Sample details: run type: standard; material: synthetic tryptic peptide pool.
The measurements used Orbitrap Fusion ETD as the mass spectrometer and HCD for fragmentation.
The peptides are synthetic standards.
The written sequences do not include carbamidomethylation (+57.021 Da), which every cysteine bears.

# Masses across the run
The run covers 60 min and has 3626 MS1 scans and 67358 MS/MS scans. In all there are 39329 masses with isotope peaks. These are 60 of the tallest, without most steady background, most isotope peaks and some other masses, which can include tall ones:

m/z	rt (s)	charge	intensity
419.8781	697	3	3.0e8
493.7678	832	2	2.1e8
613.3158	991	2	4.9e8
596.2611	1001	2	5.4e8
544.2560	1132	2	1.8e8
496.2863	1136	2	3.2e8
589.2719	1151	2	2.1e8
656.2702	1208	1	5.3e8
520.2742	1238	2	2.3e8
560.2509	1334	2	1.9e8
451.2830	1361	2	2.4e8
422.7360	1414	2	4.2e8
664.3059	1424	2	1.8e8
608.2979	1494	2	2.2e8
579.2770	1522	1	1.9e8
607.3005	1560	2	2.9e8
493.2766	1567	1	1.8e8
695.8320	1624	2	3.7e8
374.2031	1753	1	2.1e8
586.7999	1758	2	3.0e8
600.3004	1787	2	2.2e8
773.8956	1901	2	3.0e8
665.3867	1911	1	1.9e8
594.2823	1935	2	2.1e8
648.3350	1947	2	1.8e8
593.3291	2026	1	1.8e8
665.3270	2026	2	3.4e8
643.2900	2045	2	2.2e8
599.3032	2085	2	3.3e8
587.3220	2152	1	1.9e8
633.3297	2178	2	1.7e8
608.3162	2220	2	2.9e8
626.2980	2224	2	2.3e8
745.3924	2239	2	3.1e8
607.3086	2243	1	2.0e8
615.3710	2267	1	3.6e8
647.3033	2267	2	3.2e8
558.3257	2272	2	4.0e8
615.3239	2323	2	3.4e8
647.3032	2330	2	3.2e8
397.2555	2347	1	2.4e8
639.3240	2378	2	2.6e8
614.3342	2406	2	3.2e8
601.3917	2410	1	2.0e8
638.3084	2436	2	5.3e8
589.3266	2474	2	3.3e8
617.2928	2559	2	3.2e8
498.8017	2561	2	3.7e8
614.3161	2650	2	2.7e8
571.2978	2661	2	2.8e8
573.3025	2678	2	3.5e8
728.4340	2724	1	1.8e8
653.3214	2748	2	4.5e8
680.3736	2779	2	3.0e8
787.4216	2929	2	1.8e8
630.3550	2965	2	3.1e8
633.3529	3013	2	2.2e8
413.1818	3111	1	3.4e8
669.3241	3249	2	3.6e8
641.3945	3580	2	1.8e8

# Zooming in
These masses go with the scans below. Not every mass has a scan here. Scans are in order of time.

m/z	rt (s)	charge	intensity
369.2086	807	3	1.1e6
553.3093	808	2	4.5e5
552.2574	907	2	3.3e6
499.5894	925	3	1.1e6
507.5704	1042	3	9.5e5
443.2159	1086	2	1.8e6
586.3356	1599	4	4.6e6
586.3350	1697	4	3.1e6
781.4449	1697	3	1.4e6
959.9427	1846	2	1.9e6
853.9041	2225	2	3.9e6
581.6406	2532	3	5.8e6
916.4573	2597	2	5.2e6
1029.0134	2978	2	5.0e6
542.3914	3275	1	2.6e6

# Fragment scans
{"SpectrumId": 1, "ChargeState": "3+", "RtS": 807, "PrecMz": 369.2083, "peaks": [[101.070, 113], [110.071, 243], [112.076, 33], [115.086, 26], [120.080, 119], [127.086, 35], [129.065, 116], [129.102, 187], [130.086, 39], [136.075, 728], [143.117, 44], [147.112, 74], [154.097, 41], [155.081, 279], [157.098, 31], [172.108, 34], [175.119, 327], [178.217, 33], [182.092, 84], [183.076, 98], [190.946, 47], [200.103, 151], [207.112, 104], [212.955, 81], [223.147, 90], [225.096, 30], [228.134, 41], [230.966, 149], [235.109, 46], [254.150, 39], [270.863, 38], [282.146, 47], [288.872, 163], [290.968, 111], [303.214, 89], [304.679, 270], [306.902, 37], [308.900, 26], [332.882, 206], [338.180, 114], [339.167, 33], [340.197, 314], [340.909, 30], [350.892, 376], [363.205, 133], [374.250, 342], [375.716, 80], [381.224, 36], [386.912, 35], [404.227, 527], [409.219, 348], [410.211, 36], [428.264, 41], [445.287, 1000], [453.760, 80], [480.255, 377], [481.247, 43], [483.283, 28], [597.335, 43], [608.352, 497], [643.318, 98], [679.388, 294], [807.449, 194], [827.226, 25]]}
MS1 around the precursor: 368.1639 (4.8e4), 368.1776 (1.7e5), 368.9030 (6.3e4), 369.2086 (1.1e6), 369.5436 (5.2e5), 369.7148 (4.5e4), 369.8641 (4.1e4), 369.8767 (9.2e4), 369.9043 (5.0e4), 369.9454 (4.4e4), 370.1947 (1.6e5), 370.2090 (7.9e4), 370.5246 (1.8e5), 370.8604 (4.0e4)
Rank 1: QAVGAAYAAKR, probability 0.99
Interpreted peaks: 101.070: a1, 129.065: GA internal, 129.102: VG-CO internal, 136.075: Y immonium, 157.098: VG internal, 172.108: a2, 175.119: y1, 182.092: b2-H2O, 183.076: b2-NH3, 200.103: b2, 207.112: AY-CO internal, 223.147: y4 2+, 228.134: AVG internal, 235.109: AY internal, 282.146: b3-NH3, 303.214: y2, 304.679: y5 2+, 338.180: b4-H2O, 339.167: b4-NH3, 340.197: y6 2+, 363.205: precursor-H2O 3+, 374.250: y3, 375.716: y7 2+, 404.227: y8 2+, 409.219: b5-H2O, 428.264: y4-NH3, 445.287: y4, 453.760: y9 2+, 480.255: b6-H2O, 608.352: y5, 643.318: b7-H2O, 679.388: y6, 807.449: y8

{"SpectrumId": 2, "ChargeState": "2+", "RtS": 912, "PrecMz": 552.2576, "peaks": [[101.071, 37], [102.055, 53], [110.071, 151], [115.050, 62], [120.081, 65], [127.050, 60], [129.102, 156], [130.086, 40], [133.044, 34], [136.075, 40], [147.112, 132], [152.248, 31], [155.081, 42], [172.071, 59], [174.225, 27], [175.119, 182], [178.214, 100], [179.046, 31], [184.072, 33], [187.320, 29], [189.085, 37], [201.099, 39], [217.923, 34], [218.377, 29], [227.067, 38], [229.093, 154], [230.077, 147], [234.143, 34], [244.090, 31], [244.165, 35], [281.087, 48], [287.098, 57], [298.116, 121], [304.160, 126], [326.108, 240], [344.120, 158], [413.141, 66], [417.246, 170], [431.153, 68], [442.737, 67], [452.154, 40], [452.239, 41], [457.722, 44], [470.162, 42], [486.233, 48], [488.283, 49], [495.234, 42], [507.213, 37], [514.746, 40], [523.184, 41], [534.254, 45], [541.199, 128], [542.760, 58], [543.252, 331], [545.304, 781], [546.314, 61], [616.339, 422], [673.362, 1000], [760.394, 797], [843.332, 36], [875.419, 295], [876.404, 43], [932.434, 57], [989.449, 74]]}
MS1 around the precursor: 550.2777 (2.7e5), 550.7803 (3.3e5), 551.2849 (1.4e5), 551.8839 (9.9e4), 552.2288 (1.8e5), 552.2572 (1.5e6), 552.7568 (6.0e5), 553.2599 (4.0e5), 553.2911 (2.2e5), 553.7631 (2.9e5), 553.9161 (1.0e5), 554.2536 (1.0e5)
Rank 1: GGGGDSGAGALER, probability 0.99
Interpreted peaks: 102.055: E immonium, 115.050: b2, 172.071: b3, 175.119: y1, 201.099: a4, 229.093: b4, 230.077: GGD internal, 287.098: GGGD internal, 304.160: y2, 326.108: b5-H2O, 344.120: b5, 413.141: b6-H2O, 417.246: y3, 431.153: b6, 457.722: y10-H2O 2+, 470.162: b7-H2O, 486.233: y11-H2O 2+, 488.283: y4, 495.234: y11 2+, 514.746: y12-H2O 2+, 541.199: b8-H2O, 543.252: precursor-H2O 2+, 545.304: y5, 546.314: y5 isotope, 616.339: y6, 673.362: y7, 760.394: y8, 875.419: y9, 932.434: y10

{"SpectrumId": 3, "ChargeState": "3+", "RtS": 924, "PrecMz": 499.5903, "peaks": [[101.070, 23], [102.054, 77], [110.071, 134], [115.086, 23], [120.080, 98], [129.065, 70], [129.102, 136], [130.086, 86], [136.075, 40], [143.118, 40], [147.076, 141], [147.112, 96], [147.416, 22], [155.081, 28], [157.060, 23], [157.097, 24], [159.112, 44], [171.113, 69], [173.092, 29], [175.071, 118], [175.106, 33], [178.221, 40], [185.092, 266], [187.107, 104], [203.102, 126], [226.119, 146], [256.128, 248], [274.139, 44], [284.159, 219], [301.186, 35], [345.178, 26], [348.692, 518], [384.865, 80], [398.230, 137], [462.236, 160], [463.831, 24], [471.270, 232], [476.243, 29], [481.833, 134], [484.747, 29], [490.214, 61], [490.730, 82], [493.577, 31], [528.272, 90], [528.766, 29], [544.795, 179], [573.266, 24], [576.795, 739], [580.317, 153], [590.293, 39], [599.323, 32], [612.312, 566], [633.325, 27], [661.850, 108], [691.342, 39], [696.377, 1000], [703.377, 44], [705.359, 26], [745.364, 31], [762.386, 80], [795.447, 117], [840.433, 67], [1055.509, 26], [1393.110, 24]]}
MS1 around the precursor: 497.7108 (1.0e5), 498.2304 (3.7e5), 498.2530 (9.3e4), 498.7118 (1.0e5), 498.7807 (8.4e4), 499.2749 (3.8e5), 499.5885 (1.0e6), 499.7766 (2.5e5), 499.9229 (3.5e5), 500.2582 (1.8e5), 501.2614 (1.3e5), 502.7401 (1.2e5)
Rank 1: SSVAPSQHLQPM(ox)AK, probability 0.99
Interpreted peaks: 101.070: Q immonium, 110.071: H immonium, 129.102: y1-H2O, 130.086: y1-NH3, 143.118: VA-CO internal, 147.076: a2, 147.112: y1, 157.060: b2-H2O, 157.097: PS-CO internal, 159.112: SV-CO internal, 171.113: VA internal, 175.071: b2, 185.092: PS internal, 187.107: SV internal, 226.119: QP internal, 256.128: b3-H2O, 274.139: b3, 301.186: y3-CH4SO, 345.178: b4, 462.236: y4, 476.243: y8-NH3 2+, 484.747: y8 2+, 493.577: precursor-H2O 3+, 528.272: y9 2+, 528.766: y9 2+ isotope, 544.795: y10-CH4SO 2+, 573.266: y5-NH3, 576.795: y10 2+, 580.317: y11-CH4SO 2+, 590.293: y5, 612.312: y11 2+, 661.850: y12 2+, 691.342: PSQHLQ internal, 703.377: y6, 705.359: y13 2+, 840.433: y7, 1055.509: y9

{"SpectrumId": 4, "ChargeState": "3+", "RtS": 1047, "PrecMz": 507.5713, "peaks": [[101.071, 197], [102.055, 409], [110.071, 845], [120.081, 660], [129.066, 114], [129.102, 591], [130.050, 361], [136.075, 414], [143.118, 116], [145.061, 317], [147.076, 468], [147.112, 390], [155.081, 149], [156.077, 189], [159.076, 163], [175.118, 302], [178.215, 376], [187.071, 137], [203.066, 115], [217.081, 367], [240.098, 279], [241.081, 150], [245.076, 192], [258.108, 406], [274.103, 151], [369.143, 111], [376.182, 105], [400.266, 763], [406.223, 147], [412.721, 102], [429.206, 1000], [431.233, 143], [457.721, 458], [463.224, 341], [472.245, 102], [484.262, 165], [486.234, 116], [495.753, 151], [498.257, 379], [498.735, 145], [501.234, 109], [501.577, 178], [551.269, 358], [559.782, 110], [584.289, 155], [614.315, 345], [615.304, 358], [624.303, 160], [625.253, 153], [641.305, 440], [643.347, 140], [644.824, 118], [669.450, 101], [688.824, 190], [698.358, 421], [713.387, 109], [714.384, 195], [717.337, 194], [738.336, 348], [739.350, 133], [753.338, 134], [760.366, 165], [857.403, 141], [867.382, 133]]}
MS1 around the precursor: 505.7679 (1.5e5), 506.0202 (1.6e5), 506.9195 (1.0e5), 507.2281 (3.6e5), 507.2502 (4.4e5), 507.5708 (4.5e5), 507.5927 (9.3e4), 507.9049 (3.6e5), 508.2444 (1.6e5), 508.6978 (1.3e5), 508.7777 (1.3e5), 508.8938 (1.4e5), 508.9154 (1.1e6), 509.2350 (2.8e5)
Rank 1: SGEEQEFAQDPRK, probability 0.99
Interpreted peaks: 101.071: Q immonium, 102.055: E immonium, 120.081: F immonium, 129.102: y1-H2O, 145.061: b2, 147.112: y1, 274.103: b3, 400.266: y3, 431.233: y7 2+, 495.753: y8 2+, 551.269: y9-NH3 2+, 559.782: y9 2+, 615.304: y10-H2O 2+, 624.303: y10 2+, 643.347: y5, 688.824: y11 2+, 714.384: y6, 717.337: y12 2+

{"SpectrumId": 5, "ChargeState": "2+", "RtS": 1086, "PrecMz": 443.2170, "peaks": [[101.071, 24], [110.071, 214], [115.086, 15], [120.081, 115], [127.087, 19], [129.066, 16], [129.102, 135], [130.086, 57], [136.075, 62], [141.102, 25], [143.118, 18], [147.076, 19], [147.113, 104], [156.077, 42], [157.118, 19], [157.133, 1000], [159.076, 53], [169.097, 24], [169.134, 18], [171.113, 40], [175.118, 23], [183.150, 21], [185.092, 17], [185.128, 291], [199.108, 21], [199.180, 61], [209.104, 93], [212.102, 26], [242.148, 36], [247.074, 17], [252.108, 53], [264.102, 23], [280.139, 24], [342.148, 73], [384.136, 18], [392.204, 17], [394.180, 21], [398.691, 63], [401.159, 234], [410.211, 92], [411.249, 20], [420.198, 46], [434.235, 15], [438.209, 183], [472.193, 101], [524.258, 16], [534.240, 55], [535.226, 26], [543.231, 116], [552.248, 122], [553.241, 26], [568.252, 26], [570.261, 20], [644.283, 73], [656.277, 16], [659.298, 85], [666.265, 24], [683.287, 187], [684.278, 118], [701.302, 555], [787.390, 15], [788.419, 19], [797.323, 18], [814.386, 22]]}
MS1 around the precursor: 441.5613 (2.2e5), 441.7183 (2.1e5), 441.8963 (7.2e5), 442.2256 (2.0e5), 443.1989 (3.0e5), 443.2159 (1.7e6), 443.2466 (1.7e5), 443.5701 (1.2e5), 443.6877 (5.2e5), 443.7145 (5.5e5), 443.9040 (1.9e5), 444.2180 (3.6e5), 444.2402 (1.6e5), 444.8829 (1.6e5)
Rank 1: ALGTAAHNM, probability 0.99
Interpreted peaks: 110.071: H immonium, 143.118: LG-CO internal, 157.133: a2, 159.076: GT internal, 171.113: LG internal, 185.128: b2, 209.104: AH internal, 242.148: b3, 247.074: y2-NH3, 252.108: HN internal, 264.102: y2, 280.139: AAH internal, 342.148: y7-H2O 2+, 384.136: y3-NH3, 394.180: AAHN internal, 398.691: y8-H2O 2+, 401.159: y3, 472.193: y4, 543.231: y5, 644.283: y6, 683.287: y7-H2O, 684.278: y7-NH3, 701.302: y7, 814.386: y8

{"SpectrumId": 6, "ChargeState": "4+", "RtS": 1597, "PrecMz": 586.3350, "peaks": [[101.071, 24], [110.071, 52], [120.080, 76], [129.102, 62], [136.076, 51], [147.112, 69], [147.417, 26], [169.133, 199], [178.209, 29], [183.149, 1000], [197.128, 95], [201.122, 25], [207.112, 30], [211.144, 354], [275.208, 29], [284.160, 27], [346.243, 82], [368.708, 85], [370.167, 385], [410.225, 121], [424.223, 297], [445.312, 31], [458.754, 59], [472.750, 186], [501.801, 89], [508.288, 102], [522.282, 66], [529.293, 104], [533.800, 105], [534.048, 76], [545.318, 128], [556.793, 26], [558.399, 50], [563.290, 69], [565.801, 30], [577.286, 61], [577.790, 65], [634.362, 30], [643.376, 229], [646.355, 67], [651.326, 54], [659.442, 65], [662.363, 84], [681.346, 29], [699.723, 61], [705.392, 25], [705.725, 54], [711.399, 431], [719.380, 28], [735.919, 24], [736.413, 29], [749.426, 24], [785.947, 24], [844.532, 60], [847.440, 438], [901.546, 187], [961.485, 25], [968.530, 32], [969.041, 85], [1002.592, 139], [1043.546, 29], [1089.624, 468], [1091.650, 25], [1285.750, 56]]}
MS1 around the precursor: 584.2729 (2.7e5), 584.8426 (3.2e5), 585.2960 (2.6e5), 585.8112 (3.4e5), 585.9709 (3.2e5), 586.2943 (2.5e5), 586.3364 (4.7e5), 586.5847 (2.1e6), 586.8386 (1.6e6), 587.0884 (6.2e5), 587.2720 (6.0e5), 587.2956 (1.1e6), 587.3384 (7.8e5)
Rank 1: PIPVASHAVGQPVSTGGQTLVAKK, probability 0.98
Interpreted peaks: 101.071: Q immonium, 110.071: H immonium, 129.102: y1-H2O, 147.112: y1, 169.133: PV-CO internal, 183.149: a2, 197.128: PV internal, 211.144: b2, 275.208: y2, 284.160: PVS internal, 346.243: y3, 445.312: y4, 501.801: y10 2+, 529.293: b11 2+, 533.800: y22 4+, 534.048: y22 4+ isotope, 545.318: y11 2+, 558.399: y5, 563.290: PVASHA internal, 643.376: y13 2+, 659.442: y6, 662.363: b14-NH3 2+, 711.399: y22 3+, 735.919: y15 2+, 736.413: y15 2+ isotope, 844.532: y8, 901.546: y9, 968.530: y20 2+, 1002.592: y10, 1089.624: y11, 1285.750: y13

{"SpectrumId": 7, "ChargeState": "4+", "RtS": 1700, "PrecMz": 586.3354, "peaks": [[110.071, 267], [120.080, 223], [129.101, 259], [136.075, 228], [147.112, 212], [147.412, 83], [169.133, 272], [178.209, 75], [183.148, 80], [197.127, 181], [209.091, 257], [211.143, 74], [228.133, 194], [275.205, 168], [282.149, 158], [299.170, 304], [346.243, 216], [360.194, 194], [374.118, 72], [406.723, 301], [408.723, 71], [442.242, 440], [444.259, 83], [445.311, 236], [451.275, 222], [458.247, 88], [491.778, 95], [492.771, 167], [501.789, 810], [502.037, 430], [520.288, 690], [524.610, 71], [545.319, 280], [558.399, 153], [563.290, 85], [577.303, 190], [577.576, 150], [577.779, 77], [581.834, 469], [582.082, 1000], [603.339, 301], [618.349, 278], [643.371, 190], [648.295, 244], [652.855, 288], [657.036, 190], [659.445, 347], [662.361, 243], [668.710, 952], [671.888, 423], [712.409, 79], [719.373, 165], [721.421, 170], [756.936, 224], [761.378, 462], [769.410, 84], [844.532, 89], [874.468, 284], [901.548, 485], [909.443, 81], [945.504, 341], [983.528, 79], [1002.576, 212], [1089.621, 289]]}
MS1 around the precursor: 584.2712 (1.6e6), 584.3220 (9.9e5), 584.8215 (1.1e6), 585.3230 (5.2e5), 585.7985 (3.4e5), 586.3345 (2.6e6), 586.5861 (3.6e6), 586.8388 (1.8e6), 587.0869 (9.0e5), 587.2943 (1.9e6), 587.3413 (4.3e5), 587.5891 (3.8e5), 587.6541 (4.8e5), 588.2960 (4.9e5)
Same precursor as scan 6, but 2 min later. The peaks in common include scan 6's y6, y8, y9, y10, y10 2+, y11, y11 2+ and y13 2+.
Rank 1: PIPVASHAVGQPVSTGGQTLVAKK, probability 0.98
Interpreted peaks: 110.071: H immonium, 129.101: y1-H2O, 147.112: y1, 169.133: PV-CO internal, 183.148: a2, 197.127: PV internal, 211.143: b2, 228.133: AVG internal, 275.205: y2, 346.243: y3, 445.311: y4, 451.275: y9 2+, 501.789: y10 2+, 520.288: b11-H2O 2+, 545.319: y11 2+, 558.399: y5, 563.290: PVASHA internal, 581.834: precursor-H2O 4+, 582.082: precursor-NH3 4+, 618.349: b13-H2O 2+, 643.371: y13 2+, 659.445: y6, 662.361: b14-NH3 2+, 712.409: b15-H2O 2+, 769.410: b17-H2O 2+, 844.532: y8, 901.548: y9, 1002.576: y10, 1089.621: y11

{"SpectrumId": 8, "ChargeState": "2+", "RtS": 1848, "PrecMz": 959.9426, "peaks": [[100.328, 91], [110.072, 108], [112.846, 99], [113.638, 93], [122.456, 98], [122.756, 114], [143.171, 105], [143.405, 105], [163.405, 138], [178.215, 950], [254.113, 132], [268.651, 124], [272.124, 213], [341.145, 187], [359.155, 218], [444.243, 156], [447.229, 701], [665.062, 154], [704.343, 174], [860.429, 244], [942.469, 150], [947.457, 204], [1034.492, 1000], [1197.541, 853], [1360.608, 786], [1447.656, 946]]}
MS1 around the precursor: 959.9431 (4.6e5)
Rank 1: PSSSLSYYSSGLQDGAGSR, probability 0.99
Interpreted peaks: 254.113: b3-H2O, 272.124: b3, 341.145: b4-H2O, 359.155: b4, 447.229: y5, 704.343: b7-H2O, 860.429: y9, 947.457: y10, 1034.492: y11, 1197.541: y12, 1360.608: y13, 1447.656: y14

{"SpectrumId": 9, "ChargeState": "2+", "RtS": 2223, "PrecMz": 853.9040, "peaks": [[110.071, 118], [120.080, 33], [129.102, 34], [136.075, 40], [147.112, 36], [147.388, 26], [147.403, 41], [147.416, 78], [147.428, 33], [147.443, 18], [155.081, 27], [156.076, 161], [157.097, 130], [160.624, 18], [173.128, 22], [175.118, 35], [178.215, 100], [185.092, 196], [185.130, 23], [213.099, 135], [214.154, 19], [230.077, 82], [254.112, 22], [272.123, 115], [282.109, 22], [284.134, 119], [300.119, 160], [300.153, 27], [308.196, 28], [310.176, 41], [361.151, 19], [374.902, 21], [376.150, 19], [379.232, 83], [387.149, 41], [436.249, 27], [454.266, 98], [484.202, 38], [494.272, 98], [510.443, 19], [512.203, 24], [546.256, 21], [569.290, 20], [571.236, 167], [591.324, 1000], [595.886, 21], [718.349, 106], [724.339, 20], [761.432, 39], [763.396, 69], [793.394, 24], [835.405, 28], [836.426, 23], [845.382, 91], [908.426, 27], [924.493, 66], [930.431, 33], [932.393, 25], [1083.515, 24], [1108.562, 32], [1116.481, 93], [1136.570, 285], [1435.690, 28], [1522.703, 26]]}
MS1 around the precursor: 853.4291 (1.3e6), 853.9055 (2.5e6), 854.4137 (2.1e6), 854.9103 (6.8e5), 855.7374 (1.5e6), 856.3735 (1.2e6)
Rank 1: SPSPSDPDYGLPPLAGH, probability 0.99
Interpreted peaks: 110.071: H immonium, 136.075: Y immonium, 156.076: y1, 157.097: a2, 185.092: b2, 185.130: LA internal, 213.099: y2, 254.112: b3-H2O, 272.123: b3, 282.109: PSD-H2O internal, 284.134: y3, 300.119: PSD internal, 308.196: LPP internal, 376.150: PDY internal, 379.232: PPLA internal, 387.149: SPSD internal, 436.249: PPLAG internal, 484.202: PSPSD internal, 494.272: y5, 512.203: PSDPD internal, 546.256: PDYGL internal, 571.236: b6, 591.324: y6, 718.349: y14 2+, 761.432: y8, 845.382: precursor-NH3 2+, 924.493: y9, 1116.481: b11, 1136.570: y11, 1435.690: y14, 1522.703: y15

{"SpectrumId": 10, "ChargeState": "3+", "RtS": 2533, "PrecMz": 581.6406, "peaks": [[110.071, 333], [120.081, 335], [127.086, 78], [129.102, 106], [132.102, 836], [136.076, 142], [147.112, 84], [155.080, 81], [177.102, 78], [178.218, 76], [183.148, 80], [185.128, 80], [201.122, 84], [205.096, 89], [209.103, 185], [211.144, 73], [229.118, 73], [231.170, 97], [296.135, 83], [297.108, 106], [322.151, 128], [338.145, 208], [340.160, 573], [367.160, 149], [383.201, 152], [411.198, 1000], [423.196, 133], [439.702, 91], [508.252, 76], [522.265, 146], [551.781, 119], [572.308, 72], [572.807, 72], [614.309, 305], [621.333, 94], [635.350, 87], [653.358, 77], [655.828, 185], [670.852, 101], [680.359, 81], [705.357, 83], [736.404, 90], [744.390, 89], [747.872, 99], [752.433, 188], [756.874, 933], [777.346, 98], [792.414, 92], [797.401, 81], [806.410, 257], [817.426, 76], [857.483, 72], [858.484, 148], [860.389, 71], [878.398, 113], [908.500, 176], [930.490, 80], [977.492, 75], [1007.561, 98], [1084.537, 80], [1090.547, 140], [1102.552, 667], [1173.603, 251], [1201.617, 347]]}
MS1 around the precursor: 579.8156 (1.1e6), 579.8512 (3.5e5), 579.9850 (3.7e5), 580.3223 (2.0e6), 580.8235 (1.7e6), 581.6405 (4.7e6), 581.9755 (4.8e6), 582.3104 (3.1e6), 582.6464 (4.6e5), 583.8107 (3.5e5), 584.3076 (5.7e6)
Rank 1: TTHAPPGDTLVHLGDVL, probability 0.99
Interpreted peaks: 110.071: H immonium, 127.086: PG-CO internal, 132.102: y1, 155.080: PG internal, 209.103: HA internal, 231.170: y2, 322.151: b3-H2O, 340.160: b3, 367.160: PPGD internal, 383.201: a4, 411.198: b4, 423.196: HLGD internal, 439.702: b9 2+, 508.252: b5, 614.309: b12 2+, 635.350: y6-H2O, 653.358: y6, 670.852: b13 2+, 747.872: b15-H2O 2+, 752.433: y7, 756.874: b15 2+, 777.346: b8, 797.401: b16-H2O 2+, 806.410: b16 2+, 860.389: b9-H2O, 878.398: b9, 1090.547: b11

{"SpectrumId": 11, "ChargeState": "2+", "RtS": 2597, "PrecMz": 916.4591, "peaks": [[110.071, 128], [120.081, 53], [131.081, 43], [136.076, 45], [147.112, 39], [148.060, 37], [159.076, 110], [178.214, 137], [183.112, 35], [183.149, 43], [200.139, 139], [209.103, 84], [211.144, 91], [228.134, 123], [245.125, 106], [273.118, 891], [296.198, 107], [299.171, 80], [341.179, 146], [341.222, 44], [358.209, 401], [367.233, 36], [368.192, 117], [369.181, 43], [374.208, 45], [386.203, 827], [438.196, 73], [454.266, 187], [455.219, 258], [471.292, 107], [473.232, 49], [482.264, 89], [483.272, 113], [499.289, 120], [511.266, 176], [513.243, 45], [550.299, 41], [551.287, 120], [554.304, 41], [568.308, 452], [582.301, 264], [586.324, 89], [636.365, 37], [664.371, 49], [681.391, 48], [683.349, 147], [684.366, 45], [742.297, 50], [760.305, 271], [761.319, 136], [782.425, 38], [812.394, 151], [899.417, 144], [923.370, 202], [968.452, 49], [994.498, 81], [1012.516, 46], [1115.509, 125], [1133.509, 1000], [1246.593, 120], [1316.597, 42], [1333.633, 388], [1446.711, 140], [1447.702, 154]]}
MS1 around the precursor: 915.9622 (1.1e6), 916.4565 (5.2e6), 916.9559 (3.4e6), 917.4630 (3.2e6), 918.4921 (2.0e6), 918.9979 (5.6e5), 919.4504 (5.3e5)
Rank 1: SANLISIPIYHATESSE, probability 0.99
Interpreted peaks: 110.071: H immonium, 131.081: a2, 136.076: Y immonium, 148.060: y1, 159.076: b2, 183.149: IP-CO internal, 200.139: NL-CO internal, 209.103: HA internal, 211.144: IP internal, 228.134: NL internal, 245.125: a3, 273.118: b3, 299.171: ANL internal, 341.222: NLI internal, 358.209: a4, 368.192: b4-H2O, 369.181: b4-NH3, 374.208: PIY internal, 386.203: b4, 471.292: a5, 482.264: b5-NH3, 499.289: b5, 511.266: PIYH internal, 568.308: b6-H2O, 582.301: PIYHA internal, 586.324: b6, 681.391: b7-H2O, 683.349: PIYHAT internal, 742.297: y7-H2O, 760.305: y7, 761.319: y7 isotope, 923.370: y8, 1115.509: y10-H2O, 1133.509: y10, 1246.593: y11, 1333.633: y12, 1446.711: y13, 1447.702: y13 isotope

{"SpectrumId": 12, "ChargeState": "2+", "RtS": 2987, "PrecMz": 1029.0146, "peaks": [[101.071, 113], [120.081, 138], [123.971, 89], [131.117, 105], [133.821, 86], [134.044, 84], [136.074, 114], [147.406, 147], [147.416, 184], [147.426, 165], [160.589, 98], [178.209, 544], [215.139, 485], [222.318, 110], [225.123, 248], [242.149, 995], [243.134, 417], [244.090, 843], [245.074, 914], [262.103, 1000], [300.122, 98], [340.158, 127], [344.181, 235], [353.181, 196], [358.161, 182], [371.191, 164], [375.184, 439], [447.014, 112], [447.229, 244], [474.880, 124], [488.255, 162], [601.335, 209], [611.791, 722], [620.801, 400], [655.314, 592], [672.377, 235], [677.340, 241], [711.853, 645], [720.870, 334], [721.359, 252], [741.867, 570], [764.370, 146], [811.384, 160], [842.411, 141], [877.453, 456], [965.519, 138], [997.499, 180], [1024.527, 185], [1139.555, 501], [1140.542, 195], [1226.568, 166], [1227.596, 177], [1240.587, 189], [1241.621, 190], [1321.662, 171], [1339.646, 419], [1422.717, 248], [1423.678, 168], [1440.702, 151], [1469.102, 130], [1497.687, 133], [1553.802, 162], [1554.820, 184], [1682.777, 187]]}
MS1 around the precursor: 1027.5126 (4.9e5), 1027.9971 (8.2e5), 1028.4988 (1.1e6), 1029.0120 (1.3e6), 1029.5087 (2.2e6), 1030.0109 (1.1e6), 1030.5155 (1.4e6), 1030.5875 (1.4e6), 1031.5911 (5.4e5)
Rank 1: LSPNQSHLFDSLTLELQD, probability 0.99
Interpreted peaks: 101.071: Q immonium, 120.081: F immonium, 134.044: y1, 215.139: LT internal, 225.123: LE-H2O internal, 242.149: LQ internal, 243.134: LE internal, 244.090: y2-H2O, 245.074: y2-NH3, 262.103: y2, 340.158: PNQ internal, 344.181: TLE internal, 353.181: ELQ-H2O internal, 358.161: y3-NH3, 371.191: ELQ internal, 375.184: y3, 677.340: PNQSHL internal, 711.853: b13-H2O 2+, 720.870: b13 2+, 764.370: b7, 877.453: b8, 1024.527: b9, 1139.555: b10, 1140.542: b10 isotope, 1226.568: b11, 1321.662: b12-H2O, 1339.646: b12, 1422.717: b13-H2O, 1423.678: b13-NH3, 1440.702: b13, 1553.802: b14, 1554.820: b14 isotope, 1682.777: b15

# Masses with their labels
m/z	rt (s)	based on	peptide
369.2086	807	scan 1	QAVGAAYAAKR
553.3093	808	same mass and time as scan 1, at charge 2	QAVGAAYAAKR
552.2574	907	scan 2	GGGGDSGAGALER
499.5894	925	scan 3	SSVAPSQHLQPM(ox)AK
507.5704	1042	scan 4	SGEEQEFAQDPRK
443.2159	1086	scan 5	ALGTAAHNM
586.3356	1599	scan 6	PIPVASHAVGQPVSTGGQTLVAKK
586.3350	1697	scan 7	PIPVASHAVGQPVSTGGQTLVAKK
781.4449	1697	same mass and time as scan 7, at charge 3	PIPVASHAVGQPVSTGGQTLVAKK
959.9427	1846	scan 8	PSSSLSYYSSGLQDGAGSR
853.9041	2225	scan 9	SPSPSDPDYGLPPLAGH
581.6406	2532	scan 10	TTHAPPGDTLVHLGDVL
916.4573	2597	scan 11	SANLISIPIYHATESSE
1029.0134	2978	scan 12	LSPNQSHLFDSLTLELQD
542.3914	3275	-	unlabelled